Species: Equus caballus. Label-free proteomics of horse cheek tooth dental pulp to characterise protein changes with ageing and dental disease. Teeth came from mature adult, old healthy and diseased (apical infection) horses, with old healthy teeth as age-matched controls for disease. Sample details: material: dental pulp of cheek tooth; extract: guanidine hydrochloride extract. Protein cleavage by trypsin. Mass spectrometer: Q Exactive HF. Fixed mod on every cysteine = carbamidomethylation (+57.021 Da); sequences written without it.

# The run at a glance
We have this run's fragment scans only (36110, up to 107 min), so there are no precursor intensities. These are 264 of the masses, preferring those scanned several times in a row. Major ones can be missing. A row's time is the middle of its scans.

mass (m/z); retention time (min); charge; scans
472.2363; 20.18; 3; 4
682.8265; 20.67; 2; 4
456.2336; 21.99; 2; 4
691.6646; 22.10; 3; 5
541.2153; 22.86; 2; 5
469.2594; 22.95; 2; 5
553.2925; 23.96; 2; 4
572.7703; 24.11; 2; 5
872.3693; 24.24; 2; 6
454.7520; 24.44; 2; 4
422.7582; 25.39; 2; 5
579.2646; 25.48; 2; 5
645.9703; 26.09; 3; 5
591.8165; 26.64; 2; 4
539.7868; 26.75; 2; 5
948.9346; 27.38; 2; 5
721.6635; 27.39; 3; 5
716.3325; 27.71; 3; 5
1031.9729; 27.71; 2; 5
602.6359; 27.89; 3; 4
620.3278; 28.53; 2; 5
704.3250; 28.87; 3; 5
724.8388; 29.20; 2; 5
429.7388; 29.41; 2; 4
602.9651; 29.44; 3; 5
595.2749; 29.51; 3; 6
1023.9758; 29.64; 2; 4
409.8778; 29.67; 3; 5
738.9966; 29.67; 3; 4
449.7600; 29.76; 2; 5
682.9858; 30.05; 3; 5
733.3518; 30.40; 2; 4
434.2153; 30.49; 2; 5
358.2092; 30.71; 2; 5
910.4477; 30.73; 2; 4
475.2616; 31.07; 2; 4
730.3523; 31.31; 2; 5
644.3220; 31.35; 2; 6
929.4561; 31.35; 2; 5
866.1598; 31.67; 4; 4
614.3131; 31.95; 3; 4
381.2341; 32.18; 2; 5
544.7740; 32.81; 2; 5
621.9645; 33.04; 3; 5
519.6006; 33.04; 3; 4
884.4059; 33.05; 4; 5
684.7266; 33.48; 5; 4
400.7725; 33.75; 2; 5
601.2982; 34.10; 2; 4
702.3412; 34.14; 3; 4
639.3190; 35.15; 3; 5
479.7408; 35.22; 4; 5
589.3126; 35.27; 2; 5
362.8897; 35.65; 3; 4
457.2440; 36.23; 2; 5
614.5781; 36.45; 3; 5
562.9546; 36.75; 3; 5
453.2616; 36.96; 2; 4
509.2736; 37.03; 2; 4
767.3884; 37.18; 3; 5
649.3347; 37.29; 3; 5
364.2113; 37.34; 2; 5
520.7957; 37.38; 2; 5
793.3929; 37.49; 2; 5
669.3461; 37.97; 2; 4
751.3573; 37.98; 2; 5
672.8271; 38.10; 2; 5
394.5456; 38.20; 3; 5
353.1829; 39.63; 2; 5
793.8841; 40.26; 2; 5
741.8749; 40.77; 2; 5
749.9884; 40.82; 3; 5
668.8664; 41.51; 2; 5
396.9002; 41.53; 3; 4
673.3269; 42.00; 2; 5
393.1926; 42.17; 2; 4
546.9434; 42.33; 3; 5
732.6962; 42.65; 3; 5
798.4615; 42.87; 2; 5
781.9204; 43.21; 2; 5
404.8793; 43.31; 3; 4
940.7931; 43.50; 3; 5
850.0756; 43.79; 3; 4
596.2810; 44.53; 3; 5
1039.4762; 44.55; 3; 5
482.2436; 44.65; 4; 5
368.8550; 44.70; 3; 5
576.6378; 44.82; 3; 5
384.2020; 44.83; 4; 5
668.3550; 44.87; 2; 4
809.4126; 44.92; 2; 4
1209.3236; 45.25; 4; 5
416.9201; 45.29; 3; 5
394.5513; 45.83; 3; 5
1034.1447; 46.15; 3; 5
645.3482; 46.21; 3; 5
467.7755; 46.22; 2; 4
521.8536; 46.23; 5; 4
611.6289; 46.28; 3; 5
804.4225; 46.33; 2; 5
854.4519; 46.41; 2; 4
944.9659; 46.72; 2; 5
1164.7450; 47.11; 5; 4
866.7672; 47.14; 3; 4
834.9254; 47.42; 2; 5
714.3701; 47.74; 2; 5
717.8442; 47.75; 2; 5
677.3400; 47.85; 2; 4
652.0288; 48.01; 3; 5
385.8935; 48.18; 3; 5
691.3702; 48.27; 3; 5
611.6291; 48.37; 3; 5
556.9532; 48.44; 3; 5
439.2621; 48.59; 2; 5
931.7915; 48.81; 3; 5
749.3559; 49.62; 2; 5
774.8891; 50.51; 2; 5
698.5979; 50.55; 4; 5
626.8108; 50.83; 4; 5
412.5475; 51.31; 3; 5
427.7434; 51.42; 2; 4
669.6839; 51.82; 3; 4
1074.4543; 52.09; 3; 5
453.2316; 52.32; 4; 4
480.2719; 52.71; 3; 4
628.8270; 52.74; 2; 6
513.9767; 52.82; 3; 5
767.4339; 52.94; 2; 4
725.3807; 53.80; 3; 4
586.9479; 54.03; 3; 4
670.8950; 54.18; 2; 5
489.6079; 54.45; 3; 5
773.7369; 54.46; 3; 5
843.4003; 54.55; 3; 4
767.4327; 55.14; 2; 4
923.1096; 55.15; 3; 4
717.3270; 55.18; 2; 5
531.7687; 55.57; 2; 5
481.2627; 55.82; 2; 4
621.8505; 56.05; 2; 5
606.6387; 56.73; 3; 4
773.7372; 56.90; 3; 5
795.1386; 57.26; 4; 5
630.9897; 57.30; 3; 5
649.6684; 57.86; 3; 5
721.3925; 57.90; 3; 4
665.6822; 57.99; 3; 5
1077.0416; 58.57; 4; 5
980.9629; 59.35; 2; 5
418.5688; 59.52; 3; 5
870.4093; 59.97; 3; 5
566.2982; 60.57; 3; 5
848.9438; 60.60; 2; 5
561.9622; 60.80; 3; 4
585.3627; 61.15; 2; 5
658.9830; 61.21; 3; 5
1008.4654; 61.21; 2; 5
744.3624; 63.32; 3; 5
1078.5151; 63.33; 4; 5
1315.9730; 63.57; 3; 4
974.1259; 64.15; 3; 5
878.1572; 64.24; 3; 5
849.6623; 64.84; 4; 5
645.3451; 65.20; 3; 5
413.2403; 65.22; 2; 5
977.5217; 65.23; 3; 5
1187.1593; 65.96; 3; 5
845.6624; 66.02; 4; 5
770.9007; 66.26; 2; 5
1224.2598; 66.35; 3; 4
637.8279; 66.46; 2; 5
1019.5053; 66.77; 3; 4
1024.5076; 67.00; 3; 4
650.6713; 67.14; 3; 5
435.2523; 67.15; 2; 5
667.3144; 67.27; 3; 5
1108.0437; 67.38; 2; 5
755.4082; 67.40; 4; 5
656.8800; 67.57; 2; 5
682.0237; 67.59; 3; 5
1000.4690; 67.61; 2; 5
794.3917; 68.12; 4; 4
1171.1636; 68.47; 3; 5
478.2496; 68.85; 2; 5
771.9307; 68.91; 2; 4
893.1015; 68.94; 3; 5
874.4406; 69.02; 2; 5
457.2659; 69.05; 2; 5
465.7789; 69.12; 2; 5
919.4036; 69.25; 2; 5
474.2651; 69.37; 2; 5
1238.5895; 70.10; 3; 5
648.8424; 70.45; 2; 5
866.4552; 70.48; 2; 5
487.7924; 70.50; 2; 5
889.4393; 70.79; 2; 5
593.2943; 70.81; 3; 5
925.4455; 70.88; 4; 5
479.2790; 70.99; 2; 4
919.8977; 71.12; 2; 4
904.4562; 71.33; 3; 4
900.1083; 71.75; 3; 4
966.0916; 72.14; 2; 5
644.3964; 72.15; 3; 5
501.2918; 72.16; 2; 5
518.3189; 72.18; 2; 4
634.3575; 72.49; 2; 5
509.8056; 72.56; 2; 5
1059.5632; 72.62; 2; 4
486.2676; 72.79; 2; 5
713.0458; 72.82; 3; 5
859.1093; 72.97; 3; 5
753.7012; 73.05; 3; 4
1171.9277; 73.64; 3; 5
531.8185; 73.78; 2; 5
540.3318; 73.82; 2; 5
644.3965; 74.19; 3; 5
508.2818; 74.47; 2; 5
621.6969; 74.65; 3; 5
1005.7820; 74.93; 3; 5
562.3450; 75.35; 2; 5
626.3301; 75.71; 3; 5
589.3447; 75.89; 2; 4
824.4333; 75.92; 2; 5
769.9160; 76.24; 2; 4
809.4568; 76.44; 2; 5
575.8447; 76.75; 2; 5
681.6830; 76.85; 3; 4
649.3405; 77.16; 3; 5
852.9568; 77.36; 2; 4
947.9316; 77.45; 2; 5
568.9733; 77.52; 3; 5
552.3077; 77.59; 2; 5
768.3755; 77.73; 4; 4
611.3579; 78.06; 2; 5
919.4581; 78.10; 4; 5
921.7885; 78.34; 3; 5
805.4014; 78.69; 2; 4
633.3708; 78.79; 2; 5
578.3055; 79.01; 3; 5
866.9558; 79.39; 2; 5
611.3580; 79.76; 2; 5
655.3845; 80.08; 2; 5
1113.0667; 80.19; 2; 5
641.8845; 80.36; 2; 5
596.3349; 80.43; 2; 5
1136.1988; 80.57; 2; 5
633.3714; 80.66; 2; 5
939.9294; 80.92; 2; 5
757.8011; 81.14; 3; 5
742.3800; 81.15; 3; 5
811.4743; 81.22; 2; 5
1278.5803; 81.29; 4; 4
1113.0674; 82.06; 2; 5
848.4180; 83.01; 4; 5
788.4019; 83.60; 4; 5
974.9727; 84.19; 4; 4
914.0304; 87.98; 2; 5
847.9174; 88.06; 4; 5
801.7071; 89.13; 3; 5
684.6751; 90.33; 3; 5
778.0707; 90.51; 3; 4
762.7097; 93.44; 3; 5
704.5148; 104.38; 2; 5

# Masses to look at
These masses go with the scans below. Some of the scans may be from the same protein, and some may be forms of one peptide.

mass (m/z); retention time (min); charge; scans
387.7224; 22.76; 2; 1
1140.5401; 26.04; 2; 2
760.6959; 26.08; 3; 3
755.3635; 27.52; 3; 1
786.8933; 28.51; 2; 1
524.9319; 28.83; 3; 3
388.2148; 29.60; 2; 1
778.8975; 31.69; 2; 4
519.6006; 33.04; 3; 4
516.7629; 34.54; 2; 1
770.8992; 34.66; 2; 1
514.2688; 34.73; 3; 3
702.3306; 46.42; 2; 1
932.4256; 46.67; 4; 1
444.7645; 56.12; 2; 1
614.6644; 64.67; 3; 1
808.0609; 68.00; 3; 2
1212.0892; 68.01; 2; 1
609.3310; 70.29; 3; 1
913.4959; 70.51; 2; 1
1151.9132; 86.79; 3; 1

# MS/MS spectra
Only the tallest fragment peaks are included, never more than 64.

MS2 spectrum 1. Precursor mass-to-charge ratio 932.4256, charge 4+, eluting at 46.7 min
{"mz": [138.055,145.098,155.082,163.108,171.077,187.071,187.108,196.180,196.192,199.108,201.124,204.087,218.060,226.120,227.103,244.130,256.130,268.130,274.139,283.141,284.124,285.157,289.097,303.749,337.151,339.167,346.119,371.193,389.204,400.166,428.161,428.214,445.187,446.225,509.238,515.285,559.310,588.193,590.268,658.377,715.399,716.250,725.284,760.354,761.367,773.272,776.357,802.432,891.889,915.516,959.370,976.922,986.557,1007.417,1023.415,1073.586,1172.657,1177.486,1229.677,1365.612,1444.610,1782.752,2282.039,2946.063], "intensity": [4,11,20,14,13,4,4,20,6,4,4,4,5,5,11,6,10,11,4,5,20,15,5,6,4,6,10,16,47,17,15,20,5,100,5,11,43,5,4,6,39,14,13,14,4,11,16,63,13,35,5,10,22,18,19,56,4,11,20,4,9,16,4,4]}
Candidate: GSEGSP[+15.9949]GHP[+15.9949]GQPGPP[+15.9949]GP[+15.9949]PGAP[+15.9949]GPCCGAGVSAISGVIGP[+15.9949]EK (very weak) / GSEGSP[+15.9949]GHP[+15.9949]GQPGP[+15.9949]PGPP[+15.9949]GAP[+15.9949]GPCCGAGVSAISGVIGP[+15.9949]EK (very weak)
The peaks do not settle the modification site.
Annotated peaks (best match):
- int PG, 155.082
- int P[+15.9949]G, 171.077
- int EG, 187.071
- int VS, 187.108
- int IS, 201.124
- int CG, 218.060
- int QP, 226.120
- int GVS, 244.130
- int GPP[+15.9949], 268.130
- int GQP, 283.141
- int P[+15.9949]GP[+15.9949], 284.124
- int GAGV, 285.157
- int CGA, 289.097
- int P[+15.9949]PGA, 339.167
- int CGAG, 346.119
- y(3)-H2O, 371.193
- y(3), 389.204
- int P[+15.9949]GPC, 428.161
- y(4)-H2O, 428.214
- y(4), 446.225
- int P[+15.9949]GP[+15.9949]PGA, 509.238
- y(5), 559.310
- int P[+15.9949]GPCC, 588.193
- y(6), 658.377
- y(7), 715.399
- b(8), 725.284
- y(8), 802.432
- b(20)++, 891.889
- y(9), 915.516
- b(22)++, 976.922
- y(10), 986.557
- b(11), 1023.415
- y(11), 1073.586
- y(12), 1172.657
- b(13), 1177.486
- y(13), 1229.677
- b(16), 1444.610

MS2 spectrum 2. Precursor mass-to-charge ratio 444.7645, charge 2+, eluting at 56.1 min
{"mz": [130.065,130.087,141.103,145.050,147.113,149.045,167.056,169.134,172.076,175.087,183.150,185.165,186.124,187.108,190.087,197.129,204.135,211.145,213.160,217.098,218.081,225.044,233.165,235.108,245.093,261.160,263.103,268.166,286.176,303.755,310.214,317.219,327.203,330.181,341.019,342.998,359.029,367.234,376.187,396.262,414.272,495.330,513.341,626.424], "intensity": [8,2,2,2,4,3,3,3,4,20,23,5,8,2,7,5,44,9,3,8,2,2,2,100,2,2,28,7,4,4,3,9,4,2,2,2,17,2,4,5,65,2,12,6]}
Candidate: DFLVPIGK (very strong)
Annotated peaks:
- y(1)-NH3, 130.087
- y(1), 147.113
- int VP-CO, 169.134
- int PI-CO, 183.150
- int LV-CO, 185.165
- y(2)-H2O, 186.124
- y(2)-NH3, 187.108
- int VP, 197.129
- y(2), 204.135
- int PI, 211.145
- int LV, 213.160
- int FL-CO, 233.165
- a(2), 235.108
- b(2)-H2O, 245.093
- int FL, 261.160
- b(2), 263.103
- int PIG, 268.166
- int LVP, 310.214
- y(3), 317.219
- int VPIG, 367.234
- b(3), 376.187
- y(4)-H2O, 396.262
- y(4), 414.272
- y(5), 513.341
- y(6), 626.424

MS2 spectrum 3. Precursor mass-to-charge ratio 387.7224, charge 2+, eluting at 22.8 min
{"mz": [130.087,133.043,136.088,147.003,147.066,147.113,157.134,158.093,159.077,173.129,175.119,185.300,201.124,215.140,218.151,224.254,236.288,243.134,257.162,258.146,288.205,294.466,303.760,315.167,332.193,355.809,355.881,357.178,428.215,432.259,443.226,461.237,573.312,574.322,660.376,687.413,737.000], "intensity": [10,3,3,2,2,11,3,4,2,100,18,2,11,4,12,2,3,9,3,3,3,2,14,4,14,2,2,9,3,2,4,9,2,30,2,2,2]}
Candidate: SIIENAK (very strong)
Annotated peaks:
- y(1)-NH3, 130.087
- y(1), 147.113
- a(2), 173.129
- b(2), 201.124
- int IE-CO, 215.140
- y(2), 218.151
- int IE, 243.134
- y(3)-NH3, 315.167
- y(3), 332.193
- int IEN, 357.178
- int IENA, 428.215
- y(4)-H2O, 443.226
- y(4), 461.237
- y(5), 574.322

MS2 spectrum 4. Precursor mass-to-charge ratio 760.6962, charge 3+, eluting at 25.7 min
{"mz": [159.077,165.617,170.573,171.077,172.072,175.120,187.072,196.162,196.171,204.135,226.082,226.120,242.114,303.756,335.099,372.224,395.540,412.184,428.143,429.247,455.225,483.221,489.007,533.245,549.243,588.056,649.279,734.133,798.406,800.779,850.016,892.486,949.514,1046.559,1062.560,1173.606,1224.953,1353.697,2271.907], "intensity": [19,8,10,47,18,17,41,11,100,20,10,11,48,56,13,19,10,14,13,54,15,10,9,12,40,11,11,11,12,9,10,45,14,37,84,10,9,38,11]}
Candidate: GENGSP[+15.9949]GAP[+15.9949]GAPGHP[+15.9949]GPP[+15.9949]GPVGPAGK (very weak) / GENGSP[+15.9949]GAP[+15.9949]GAP[+15.9949]GHPGPP[+15.9949]GPVGPAGK (very weak)
The peaks do not settle the modification site.
Annotated peaks (best match):
- a(2), 159.077
- b(2), 187.072
- y(2), 204.135
- int GAP, 226.120
- int P[+15.9949]GA, 242.114
- y(4), 372.224
- int P[+15.9949]GAP[+15.9949]G, 412.184
- b(5)-NH3, 428.143
- y(5), 429.247
- int P[+15.9949]GAP[+15.9949]GA, 483.221
- int P[+15.9949]GAPGH, 533.245
- y(10), 892.486
- y(11), 949.514
- y(12), 1062.560
- y(15), 1353.697

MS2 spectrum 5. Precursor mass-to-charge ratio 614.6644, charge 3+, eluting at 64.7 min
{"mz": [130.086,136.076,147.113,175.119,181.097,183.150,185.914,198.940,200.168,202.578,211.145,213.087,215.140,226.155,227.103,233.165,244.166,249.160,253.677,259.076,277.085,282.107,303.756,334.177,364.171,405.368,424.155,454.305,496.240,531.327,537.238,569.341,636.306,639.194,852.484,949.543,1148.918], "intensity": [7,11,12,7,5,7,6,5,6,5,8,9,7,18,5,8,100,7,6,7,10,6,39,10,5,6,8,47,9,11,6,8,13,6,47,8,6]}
Candidate: LFEM[+15.9949]VLGSPPDSVPLPK (strong)
Annotated peaks:
- y(1)-NH3, 130.086
- y(1), 147.113
- int PL-CO, 183.150
- int PL, 211.145
- int PD, 213.087
- y(2)-H2O, 226.155
- a(2), 233.165
- y(2), 244.166
- int EM[+15.9949]-H2O, 259.076
- int EM[+15.9949], 277.085
- int FEM[+15.9949], 424.155
- y(4), 454.305
- int PPDSV, 496.240
- b(4), 537.238
- b(5), 636.306
- y(8), 852.484
- y(9), 949.543

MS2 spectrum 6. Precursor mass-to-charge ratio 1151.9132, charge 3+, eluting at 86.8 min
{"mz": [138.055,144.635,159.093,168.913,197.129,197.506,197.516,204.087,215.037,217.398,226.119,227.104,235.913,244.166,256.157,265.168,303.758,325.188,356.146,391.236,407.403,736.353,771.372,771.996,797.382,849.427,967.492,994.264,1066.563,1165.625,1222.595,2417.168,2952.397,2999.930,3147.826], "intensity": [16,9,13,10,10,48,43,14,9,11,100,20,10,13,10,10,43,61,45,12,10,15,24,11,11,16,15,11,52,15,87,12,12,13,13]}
Candidate: SAIRDNNPVVVLENELM[+15.9949]YGVPFELSSEAQSK at M+2 (weak)
Annotated peaks:
- a(3), 244.166
- y(7), 736.353
- b(7), 771.372
- y(8), 849.427
- b(9), 967.492
- b(10), 1066.563
- b(11), 1165.625
- y(11), 1222.595

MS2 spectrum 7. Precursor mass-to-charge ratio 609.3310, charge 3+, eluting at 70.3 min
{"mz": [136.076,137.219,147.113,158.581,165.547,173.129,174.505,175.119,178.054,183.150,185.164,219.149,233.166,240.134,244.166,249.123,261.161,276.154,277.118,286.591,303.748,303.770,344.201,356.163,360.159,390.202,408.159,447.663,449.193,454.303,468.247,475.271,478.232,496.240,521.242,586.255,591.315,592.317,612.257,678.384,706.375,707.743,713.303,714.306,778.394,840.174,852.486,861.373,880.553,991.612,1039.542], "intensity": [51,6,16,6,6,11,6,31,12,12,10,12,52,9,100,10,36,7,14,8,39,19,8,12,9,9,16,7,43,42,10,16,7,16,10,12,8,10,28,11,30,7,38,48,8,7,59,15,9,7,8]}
Against scan 5, the neutral mass is about 16.00 Da lighter. The peaks in common include that scan's y(1), y(2), y(4) and y(8). Shifted by that mass: that scan's b(4) to 521.242.
Candidate: LFEMVLGSPPDSVPLPK (very strong)
Annotated peaks:
- y(1), 147.113
- a(2), 233.166
- y(2), 244.166
- b(2), 261.161
- int MVL, 344.201
- int EMV, 360.159
- b(3), 390.202
- int FEM, 408.159
- y(4), 454.303
- y(9)++, 475.271
- int PPDSV, 496.240
- b(4), 521.242
- y(8), 852.486

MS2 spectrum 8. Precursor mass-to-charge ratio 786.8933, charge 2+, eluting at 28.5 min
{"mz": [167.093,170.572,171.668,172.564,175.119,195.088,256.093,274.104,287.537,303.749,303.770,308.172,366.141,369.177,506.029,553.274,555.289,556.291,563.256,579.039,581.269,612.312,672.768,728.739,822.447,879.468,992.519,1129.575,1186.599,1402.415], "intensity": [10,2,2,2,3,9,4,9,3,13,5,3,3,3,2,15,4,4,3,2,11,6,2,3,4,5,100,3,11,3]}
Candidate: DGTLGHP[+15.9949]GPIGP[+15.9949]P[+15.9949]GPR (very weak) / DGTLGHP[+15.9949]GPIGPP[+15.9949]GP[+15.9949]R (very weak)
The peaks do not settle the modification site.
Annotated peaks (best match):
- int GH-CO, 167.093
- y(1), 175.119
- int GH, 195.088
- b(3)-H2O, 256.093
- b(3), 274.104
- int LGH, 308.172
- b(4)-H2O, 369.177
- a(6), 553.274
- y(5), 555.289
- b(6)-H2O, 563.256
- b(6), 581.269
- y(6), 612.312
- y(8), 822.447
- y(9), 879.468
- y(10), 992.519
- y(11), 1129.575
- y(12), 1186.599

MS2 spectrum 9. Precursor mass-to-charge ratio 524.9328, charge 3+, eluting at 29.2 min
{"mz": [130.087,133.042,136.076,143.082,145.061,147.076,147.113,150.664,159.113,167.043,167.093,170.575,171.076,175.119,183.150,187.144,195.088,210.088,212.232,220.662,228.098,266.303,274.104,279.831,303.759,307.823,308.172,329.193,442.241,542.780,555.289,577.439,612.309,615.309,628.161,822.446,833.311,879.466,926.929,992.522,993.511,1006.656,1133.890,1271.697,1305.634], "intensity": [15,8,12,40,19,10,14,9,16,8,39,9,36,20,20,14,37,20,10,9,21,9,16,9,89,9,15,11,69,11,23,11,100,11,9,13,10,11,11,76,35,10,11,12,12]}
Candidate: DGTLGHP[+15.9949]GPIGP[+15.9949]P[+15.9949]GPR (moderate)
Annotated peaks:
- a(2), 145.061
- y(1), 175.119
- b(3), 274.104
- int LGH, 308.172
- y(3), 329.193
- y(4), 442.241
- y(5), 555.289
- y(6), 612.309
- y(8), 822.446
- y(9), 879.466
- y(10), 992.522

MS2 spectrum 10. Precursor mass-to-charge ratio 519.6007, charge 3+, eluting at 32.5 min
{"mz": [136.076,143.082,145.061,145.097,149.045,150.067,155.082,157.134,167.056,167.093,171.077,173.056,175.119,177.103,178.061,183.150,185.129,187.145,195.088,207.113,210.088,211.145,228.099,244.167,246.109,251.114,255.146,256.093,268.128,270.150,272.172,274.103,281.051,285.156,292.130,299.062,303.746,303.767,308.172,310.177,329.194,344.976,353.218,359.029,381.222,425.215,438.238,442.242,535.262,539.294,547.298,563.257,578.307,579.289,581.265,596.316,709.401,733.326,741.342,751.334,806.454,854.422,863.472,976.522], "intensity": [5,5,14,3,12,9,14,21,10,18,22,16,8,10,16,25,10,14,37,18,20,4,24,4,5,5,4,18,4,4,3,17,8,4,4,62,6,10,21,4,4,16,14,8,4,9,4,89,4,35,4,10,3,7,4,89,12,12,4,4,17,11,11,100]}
Candidate: DGTLGHP[+15.9949]GPIGPP[+15.9949]GPR (strong)
Annotated peaks:
- int P[+15.9949]G-CO, 143.082
- a(2), 145.061
- int GP, 155.082
- int GH-CO, 167.093
- int P[+15.9949]G, 171.077
- b(2), 173.056
- y(1), 175.119
- int PI-CO, 183.150
- int GH, 195.088
- int PI, 211.145
- a(3), 246.109
- int HP[+15.9949], 251.114
- y(2)-NH3, 255.146
- b(3)-H2O, 256.093
- int P[+15.9949]GP, 268.128
- y(5)++, 270.150
- y(2), 272.172
- b(3), 274.103
- int LGH, 308.172
- y(3), 329.194
- y(4)-NH3, 425.215
- int P[+15.9949]GPIG, 438.238
- y(4), 442.242
- y(5), 539.294
- b(6)-H2O, 563.257
- y(6)-NH3, 579.289
- b(6), 581.265
- y(6), 596.316
- y(7), 709.401
- b(8)-H2O, 733.326
- b(8), 751.334
- y(8), 806.454
- y(9), 863.472
- y(10), 976.522

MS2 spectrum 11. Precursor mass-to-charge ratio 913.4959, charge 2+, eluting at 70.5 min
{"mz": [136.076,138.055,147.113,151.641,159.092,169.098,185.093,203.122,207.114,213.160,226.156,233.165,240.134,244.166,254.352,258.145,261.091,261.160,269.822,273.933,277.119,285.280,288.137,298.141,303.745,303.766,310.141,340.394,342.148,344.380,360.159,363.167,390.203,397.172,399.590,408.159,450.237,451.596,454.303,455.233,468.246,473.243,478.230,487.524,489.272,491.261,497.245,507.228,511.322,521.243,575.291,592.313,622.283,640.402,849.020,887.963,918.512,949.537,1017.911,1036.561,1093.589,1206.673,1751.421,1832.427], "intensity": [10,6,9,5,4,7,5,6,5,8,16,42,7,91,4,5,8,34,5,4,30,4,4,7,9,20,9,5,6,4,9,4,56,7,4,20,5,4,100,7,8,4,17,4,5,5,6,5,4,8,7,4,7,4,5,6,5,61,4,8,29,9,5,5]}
Same neutral mass as scan 7, in a different charge state and at about the same time. Shared peaks include that scan's b(2), b(3), b(4), y(1), y(2) and y(4).
Candidate: LFEMVLGSPPDSVPLPK (very strong)
Annotated peaks:
- y(1), 147.113
- int SP, 185.093
- int VL, 213.160
- y(2)-H2O, 226.156
- a(2), 233.165
- int LGS-H2O, 240.134
- y(2), 244.166
- int LGS, 258.145
- int EM, 261.091
- b(2), 261.160
- int FE, 277.119
- int PPD, 310.141
- int EMV-H2O, 342.148
- int EMV, 360.159
- b(3), 390.203
- int SPPD, 397.172
- int FEM, 408.159
- y(4), 454.303
- int EMVL, 473.243
- int FEMV, 507.228
- b(4), 521.243
- y(6), 640.402
- y(9), 949.537
- y(10), 1036.561
- y(11), 1093.589
- y(12), 1206.673

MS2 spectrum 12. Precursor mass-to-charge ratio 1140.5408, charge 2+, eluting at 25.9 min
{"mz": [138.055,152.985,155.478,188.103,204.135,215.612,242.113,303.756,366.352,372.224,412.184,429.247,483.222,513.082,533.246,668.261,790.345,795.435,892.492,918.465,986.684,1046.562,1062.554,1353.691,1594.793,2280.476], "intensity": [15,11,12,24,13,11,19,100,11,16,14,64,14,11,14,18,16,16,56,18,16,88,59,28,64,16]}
Candidate: GENGSP[+15.9949]GAP[+15.9949]GAP[+15.9949]GHPGPP[+15.9949]GPVGPAGK (very weak) / GENGSP[+15.9949]GAP[+15.9949]GAPGHP[+15.9949]GPP[+15.9949]GPVGPAGK (very weak)
The peaks do not settle the modification site.
Annotated peaks (best match):
- y(2), 204.135
- int P[+15.9949]GA, 242.113
- y(4), 372.224
- int P[+15.9949]GAP[+15.9949]G, 412.184
- y(5), 429.247
- int P[+15.9949]GAP[+15.9949]GA, 483.222
- b(8)-H2O, 668.261
- y(9), 795.435
- y(10), 892.492
- y(21)++, 918.465
- y(12), 1046.562
- y(15), 1353.691
- y(18), 1594.793

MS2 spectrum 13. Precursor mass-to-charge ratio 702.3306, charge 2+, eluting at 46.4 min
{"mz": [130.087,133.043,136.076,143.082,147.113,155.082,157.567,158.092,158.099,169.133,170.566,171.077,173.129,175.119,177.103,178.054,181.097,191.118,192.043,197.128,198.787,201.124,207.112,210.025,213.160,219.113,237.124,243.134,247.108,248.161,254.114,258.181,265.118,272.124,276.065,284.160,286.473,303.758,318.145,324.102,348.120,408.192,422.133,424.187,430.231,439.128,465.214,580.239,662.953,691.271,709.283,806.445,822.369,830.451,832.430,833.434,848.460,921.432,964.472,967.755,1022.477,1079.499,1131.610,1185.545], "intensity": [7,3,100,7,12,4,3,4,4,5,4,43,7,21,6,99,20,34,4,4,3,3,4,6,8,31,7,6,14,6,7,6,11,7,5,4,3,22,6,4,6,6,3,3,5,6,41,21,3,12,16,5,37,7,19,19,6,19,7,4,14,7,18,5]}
Candidate: FAYTVLEDGCTK (very strong)
Annotated peaks:
- y(1)-NH3, 130.087
- Imm-C(cam), 133.043
- Imm-Y, 136.076
- y(1), 147.113
- int TV-CO, 173.129
- a(2), 191.118
- int TV, 201.124
- int VL, 213.160
- b(2), 219.113
- int YT-CO, 237.124
- int LE, 243.134
- int YT-H2O, 247.108
- y(2), 248.161
- int YT, 265.118
- y(3), 408.192
- y(4), 465.214
- y(5), 580.239
- y(6)-H2O, 691.271
- y(6), 709.283
- y(7), 822.369
- y(8), 921.432
- y(9), 1022.477
- y(10), 1185.545

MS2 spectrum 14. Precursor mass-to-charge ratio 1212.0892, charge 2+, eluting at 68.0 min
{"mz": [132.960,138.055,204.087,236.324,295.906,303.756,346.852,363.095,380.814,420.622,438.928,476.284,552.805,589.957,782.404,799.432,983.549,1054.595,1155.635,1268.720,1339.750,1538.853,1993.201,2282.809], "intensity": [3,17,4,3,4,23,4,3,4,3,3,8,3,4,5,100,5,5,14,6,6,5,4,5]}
Candidate: ASCSDSEFAQALTAAIPPESLTR at M+1 (strong)
Annotated peaks:
- int CSD, 363.095
- y(4), 476.284
- y(7)-NH3, 782.404
- y(7), 799.432
- y(9), 983.549
- y(10), 1054.595
- y(11), 1155.635
- y(12), 1268.720
- y(13), 1339.750
- y(15), 1538.853

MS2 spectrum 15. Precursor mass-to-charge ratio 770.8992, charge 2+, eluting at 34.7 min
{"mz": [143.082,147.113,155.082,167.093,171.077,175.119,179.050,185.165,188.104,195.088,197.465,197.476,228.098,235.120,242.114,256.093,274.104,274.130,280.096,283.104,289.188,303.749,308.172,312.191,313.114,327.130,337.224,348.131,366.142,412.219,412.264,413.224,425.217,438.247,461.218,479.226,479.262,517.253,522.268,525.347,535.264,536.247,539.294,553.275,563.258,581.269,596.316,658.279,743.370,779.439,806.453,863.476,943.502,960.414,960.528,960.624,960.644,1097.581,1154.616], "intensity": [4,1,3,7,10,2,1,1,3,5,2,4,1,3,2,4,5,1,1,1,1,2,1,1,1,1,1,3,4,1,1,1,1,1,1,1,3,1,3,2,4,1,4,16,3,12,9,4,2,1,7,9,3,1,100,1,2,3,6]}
Compared with scan 10, the neutral mass is about 16.00 Da lighter. Shared peaks include scan 10's b(3), b(6), y(1), y(5), y(6), y(8) and y(9). Shifted by that mass: scan 10's y(10) to 960.528.
Candidate: DGTLGHPGPIGPP[+15.9949]GPR (moderate)
Annotated peaks:
- int P[+15.9949]G-CO, 143.082
- int PG, 155.082
- int GH-CO, 167.093
- int P[+15.9949]G, 171.077
- y(1), 175.119
- int GH, 195.088
- int HP, 235.120
- b(3)-H2O, 256.093
- b(3), 274.104
- int LGH, 308.172
- y(4)-NH3, 425.217
- y(5)-NH3, 522.268
- y(5), 539.294
- a(6), 553.275
- b(6)-H2O, 563.258
- b(6), 581.269
- y(6), 596.316
- y(8), 806.453
- y(9), 863.476
- y(10)-NH3, 943.502
- y(10), 960.528
- y(11), 1097.581
- y(12), 1154.616

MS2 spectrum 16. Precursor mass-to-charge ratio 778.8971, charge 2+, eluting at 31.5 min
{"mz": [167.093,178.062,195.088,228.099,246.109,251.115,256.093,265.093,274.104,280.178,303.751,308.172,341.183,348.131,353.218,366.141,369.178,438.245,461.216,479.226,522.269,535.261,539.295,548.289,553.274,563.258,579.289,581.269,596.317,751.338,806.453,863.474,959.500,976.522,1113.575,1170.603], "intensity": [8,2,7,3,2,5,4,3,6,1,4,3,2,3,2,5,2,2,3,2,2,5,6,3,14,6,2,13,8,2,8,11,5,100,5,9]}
Same neutral mass as scan 10, in a different charge state. Shared peaks include that scan's b(3), b(6), b(8), y(5), y(6), y(8), y(9) and y(10).
Candidate: DGTLGHP[+15.9949]GPIGPP[+15.9949]GPR (moderate)
Annotated peaks:
- int GH-CO, 167.093
- int GH, 195.088
- a(3), 246.109
- int HP[+15.9949], 251.115
- b(3)-H2O, 256.093
- b(3), 274.104
- int LGH, 308.172
- b(4)-H2O, 369.178
- y(5)-NH3, 522.269
- y(5), 539.295
- a(6), 553.274
- b(6)-H2O, 563.258
- y(6)-NH3, 579.289
- b(6), 581.269
- y(6), 596.317
- b(8), 751.338
- y(8), 806.453
- y(9), 863.474
- y(10)-NH3, 959.500
- y(10), 976.522
- y(11), 1113.575
- y(12), 1170.603

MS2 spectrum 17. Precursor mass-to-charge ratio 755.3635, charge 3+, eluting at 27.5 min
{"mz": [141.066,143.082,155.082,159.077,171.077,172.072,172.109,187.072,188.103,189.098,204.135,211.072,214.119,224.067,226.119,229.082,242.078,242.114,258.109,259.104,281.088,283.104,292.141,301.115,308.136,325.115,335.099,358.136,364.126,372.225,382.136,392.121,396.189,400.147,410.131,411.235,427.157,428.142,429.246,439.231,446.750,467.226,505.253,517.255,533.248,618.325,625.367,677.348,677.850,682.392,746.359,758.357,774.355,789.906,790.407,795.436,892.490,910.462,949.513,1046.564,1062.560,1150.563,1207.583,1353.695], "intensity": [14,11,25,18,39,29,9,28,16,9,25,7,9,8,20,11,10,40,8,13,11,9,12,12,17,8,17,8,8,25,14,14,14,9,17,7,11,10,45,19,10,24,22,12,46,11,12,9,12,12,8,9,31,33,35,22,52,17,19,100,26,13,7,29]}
Candidate: GENGSP[+15.9949]GAPGAP[+15.9949]GHPGPP[+15.9949]GPVGPAGK (weak) / GENGSP[+15.9949]GAPGAPGHP[+15.9949]GPP[+15.9949]GPVGPAGK (very weak)
The peaks do not settle the modification site.
Annotated peaks (best match):
- int P[+15.9949]G-CO, 143.082
- int PG, 155.082
- a(2), 159.077
- int P[+15.9949]G, 171.077
- int NG, 172.072
- b(2), 187.072
- y(2), 204.135
- int GAP, 226.119
- int P[+15.9949]GA, 242.114
- int GSP[+15.9949], 258.109
- int NGS, 259.104
- b(3)-H2O, 283.104
- int GHP, 292.141
- b(3), 301.115
- int P[+15.9949]GH, 308.136
- b(4), 358.136
- y(4), 372.225
- int P[+15.9949]GAPG, 396.189
- b(5)-H2O, 427.157
- b(5)-NH3, 428.142
- y(5), 429.246
- y(10)++, 446.750
- int P[+15.9949]GAPGA, 467.226
- int PGAP[+15.9949]GH, 533.248
- y(7), 625.367
- y(15)++, 677.348
- y(15)++ isotope, 677.850
- y(8), 682.392
- y(18)++, 789.906
- y(18)++ isotope, 790.407
- y(9), 795.436
- y(10), 892.490
- y(21)++, 910.462
- y(11), 949.513
- y(12), 1046.564
- y(15), 1353.695

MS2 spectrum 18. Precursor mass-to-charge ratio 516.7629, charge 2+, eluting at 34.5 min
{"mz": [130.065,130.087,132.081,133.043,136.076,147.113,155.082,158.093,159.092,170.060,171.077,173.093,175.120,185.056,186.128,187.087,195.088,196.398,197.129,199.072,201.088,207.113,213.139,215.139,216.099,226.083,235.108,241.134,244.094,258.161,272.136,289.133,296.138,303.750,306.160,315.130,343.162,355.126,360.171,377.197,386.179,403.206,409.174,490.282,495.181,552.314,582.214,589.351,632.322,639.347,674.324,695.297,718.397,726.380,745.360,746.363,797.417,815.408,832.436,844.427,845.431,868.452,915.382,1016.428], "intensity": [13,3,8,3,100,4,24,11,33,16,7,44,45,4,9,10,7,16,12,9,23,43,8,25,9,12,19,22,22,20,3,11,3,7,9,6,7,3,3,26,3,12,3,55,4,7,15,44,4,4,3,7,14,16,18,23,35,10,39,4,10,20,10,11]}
Candidate: AENEVLAMR (very strong)
Annotated peaks:
- y(1)-NH3, 158.093
- a(2), 173.093
- y(1), 175.120
- b(2), 201.088
- y(2)-NH3, 289.133
- y(2), 306.160
- b(3), 315.130
- int NEV, 343.162
- y(3)-NH3, 360.171
- y(3), 377.197
- y(4), 490.282
- y(5), 589.351
- y(6), 718.397
- y(7)-NH3, 815.408
- y(7), 832.436
Probably co-isolated: ELPGHTGYLSCCR, charge 3, m/z 517.24; its peaks: y(3) 495.181, y(4) 582.214, y(5) 695.297, y(7) 915.382, y(8) 1016.428

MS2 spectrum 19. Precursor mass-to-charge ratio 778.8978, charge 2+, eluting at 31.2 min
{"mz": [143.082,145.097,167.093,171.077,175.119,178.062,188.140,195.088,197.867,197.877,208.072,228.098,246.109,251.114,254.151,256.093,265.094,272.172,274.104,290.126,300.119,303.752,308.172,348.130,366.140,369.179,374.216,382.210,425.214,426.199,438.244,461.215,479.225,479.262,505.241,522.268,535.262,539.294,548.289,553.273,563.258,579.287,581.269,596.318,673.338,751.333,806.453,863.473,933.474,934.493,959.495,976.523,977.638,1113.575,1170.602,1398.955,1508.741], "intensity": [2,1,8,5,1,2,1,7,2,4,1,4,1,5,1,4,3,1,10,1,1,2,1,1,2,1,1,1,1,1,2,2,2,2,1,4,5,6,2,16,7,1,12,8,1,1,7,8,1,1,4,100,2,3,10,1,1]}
Same neutral mass as scan 10, at another charge. The peaks in common include scan 10's b(8), y(1), y(2), y(5), y(6), y(8), y(9) and y(10).
Candidate: DGTLGHP[+15.9949]GPIGPP[+15.9949]GPR (moderate)
Annotated peaks:
- int P[+15.9949]G-CO, 143.082
- int GH-CO, 167.093
- int P[+15.9949]G, 171.077
- y(1), 175.119
- int GH, 195.088
- a(3), 246.109
- int HP[+15.9949], 251.114
- b(3)-H2O, 256.093
- y(2), 272.172
- b(3), 274.104
- int LGH, 308.172
- b(4)-H2O, 369.179
- y(4)-NH3, 425.214
- b(5)-H2O, 426.199
- y(5)-NH3, 522.268
- y(5), 539.294
- a(6), 553.273
- b(6)-H2O, 563.258
- y(6)-NH3, 579.287
- b(6), 581.269
- y(6), 596.318
- b(8), 751.333
- y(8), 806.453
- y(9), 863.473
- y(10)-NH3, 959.495
- y(10), 976.523
- y(11), 1113.575
- y(12), 1170.602

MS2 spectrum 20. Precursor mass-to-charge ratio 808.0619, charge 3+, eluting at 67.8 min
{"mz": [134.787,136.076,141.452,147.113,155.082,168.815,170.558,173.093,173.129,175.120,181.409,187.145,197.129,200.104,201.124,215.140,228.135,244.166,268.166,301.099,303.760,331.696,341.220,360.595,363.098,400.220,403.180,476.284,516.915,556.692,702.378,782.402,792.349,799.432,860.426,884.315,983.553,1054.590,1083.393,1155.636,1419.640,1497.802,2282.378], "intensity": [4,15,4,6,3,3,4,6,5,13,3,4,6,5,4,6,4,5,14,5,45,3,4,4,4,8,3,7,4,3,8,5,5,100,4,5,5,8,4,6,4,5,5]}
Candidate: ASCSDSEFAQALTAAIPPESLTR (strong)
Annotated peaks:
- int TA-H2O, 155.082
- int TA, 173.093
- int SL-CO, 173.129
- y(1), 175.120
- int LT-CO, 187.145
- int LT-H2O, 197.129
- int AQ, 200.104
- int SL, 201.124
- int LT, 215.140
- b(3)-H2O, 301.099
- int CSD, 363.098
- y(7)++, 400.220
- y(4), 476.284
- y(6), 702.378
- y(7)-NH3, 782.402
- y(7), 799.432
- b(8), 884.315
- y(9), 983.553
- y(10), 1054.590
- b(10), 1083.393
- y(11), 1155.636

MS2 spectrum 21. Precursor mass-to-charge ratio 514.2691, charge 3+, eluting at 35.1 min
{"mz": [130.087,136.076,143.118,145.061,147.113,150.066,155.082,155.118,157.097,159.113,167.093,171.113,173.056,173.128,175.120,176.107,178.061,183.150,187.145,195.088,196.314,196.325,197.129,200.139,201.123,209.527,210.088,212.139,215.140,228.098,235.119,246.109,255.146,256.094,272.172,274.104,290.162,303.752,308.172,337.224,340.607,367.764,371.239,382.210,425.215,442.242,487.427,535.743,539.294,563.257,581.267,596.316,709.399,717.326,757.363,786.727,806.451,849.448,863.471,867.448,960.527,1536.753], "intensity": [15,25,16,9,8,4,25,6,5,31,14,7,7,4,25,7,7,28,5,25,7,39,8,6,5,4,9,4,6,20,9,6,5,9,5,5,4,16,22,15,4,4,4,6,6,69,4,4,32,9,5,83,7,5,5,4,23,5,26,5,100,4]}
Relative to scan 10, this peptide measures about 15.99 Da lighter. The peaks in common include that scan's y(1), y(2), y(4), y(5), y(6), y(7), y(8) and y(9). Moved by the same mass: scan 10's y(10) to 960.527.
Candidate: DGTLGHPGPIGPP[+15.9949]GPR (moderate)
Annotated peaks:
- int LG-CO, 143.118
- a(2), 145.061
- int PG, 155.082
- int GH-CO, 167.093
- int LG, 171.113
- b(2), 173.056
- y(1), 175.120
- int TL-CO, 187.145
- int GH, 195.088
- int TL-H2O, 197.129
- int TL, 215.140
- int HP, 235.119
- a(3), 246.109
- y(2)-NH3, 255.146
- b(3)-H2O, 256.094
- y(2), 272.172
- b(3), 274.104
- int LGH, 308.172
- y(4)-NH3, 425.215
- y(4), 442.242
- y(5), 539.294
- b(6)-H2O, 563.257
- b(6), 581.267
- y(6), 596.316
- y(7), 709.399
- b(8)-H2O, 717.326
- y(8), 806.451
- y(9), 863.471
- y(10), 960.527

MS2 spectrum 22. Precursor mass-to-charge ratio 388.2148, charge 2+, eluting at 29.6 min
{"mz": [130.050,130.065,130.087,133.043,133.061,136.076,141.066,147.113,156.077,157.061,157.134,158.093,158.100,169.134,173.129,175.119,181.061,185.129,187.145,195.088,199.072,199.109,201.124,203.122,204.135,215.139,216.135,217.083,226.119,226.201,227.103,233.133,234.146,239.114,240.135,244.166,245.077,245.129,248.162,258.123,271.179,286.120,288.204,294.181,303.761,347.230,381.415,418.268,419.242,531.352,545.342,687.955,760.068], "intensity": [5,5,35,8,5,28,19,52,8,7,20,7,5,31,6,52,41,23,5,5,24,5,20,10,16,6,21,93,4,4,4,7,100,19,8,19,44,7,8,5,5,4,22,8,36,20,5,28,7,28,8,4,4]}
Candidate: DELAISK (strong)
Annotated peaks:
- y(1)-NH3, 130.087
- y(1), 147.113
- int LA-CO, 157.134
- int LA, 185.129
- y(4)-NH3++, 201.124
- y(2)-H2O, 216.135
- a(2), 217.083
- y(2), 234.146
- b(2), 245.077
- y(3), 347.230
- y(4), 418.268
- y(5), 531.352

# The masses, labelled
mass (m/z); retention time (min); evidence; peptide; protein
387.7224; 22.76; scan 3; SIIENAK; IMMT
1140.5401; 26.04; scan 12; GENGSP[+15.9949]GAP[+15.9949]GAP[+15.9949]GHPGPP[+15.9949]GPVGPAGK (only a guess); COL3A1, if the peptide is right
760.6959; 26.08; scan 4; GENGSP[+15.9949]GAP[+15.9949]GAPGHP[+15.9949]GPP[+15.9949]GPVGPAGK (only a guess); COL3A1, if the peptide is right
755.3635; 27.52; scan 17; GENGSP[+15.9949]GAPGAP[+15.9949]GHPGPP[+15.9949]GPVGPAGK (uncertain); COL3A1, if the peptide is right
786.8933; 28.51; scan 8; DGTLGHP[+15.9949]GPIGP[+15.9949]P[+15.9949]GPR (only a guess); COL3A1, if the peptide is right
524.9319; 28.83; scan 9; DGTLGHP[+15.9949]GPIGP[+15.9949]P[+15.9949]GPR (uncertain); COL3A1, if the peptide is right
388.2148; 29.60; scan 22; DELAISK; BCAP31
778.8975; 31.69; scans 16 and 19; DGTLGHP[+15.9949]GPIGPP[+15.9949]GPR (uncertain); COL3A1, if the peptide is right
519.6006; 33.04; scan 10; DGTLGHP[+15.9949]GPIGPP[+15.9949]GPR; COL3A1
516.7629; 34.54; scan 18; AENEVLAMR; BCAP31
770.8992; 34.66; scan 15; DGTLGHPGPIGPP[+15.9949]GPR (uncertain); COL3A1, if the peptide is right
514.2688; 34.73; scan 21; DGTLGHPGPIGPP[+15.9949]GPR (uncertain); COL3A1, if the peptide is right
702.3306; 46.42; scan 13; FAYTVLEDGCTK; COL3A1
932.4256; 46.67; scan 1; GSEGSP[+15.9949]GHP[+15.9949]GQPGPP[+15.9949]GP[+15.9949]PGAP[+15.9949]GPCCGAGVSAISGVIGP[+15.9949]EK (only a guess); COL3A1, if the peptide is right
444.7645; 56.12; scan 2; DFLVPIGK; PDHB
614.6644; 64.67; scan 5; LFEM[+15.9949]VLGSPPDSVPLPK; IMMT
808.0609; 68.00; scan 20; ASCSDSEFAQALTAAIPPESLTR; IMMT
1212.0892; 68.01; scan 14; ASCSDSEFAQALTAAIPPESLTR at M+1; IMMT
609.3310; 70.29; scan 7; LFEMVLGSPPDSVPLPK; IMMT
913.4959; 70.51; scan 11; LFEMVLGSPPDSVPLPK; IMMT
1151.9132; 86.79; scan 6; SAIRDNNPVVVLENELM[+15.9949]YGVPFELSSEAQSK at M+2 (uncertain); PDHB, if the peptide is right

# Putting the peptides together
- Scans 3, 5, 7, 11, 14 and 20: 3 peptides of MICOS complex subunit MIC60 (IMMT, F6R6Y0). These scans cover residues 85-101, 305-311 and 599-621 of its 756 residues.
- Scans 10 and 13: 2 peptides of Collagen type III alpha 1 chain (COL3A1, A0A9L0T3T3). These scans cover residues 1148-1163 and 1405-1416 of its 1463 residues. Scans 1, 4, 8, 9, 12, 15, 16, 17, 19 and 21 may belong here too.
- Scans 18 and 22: 2 peptides of B-cell receptor-associated protein (BCAP31, A0A3Q2HD05). These scans cover residues 213-219 and 225-233 of its 266 residues.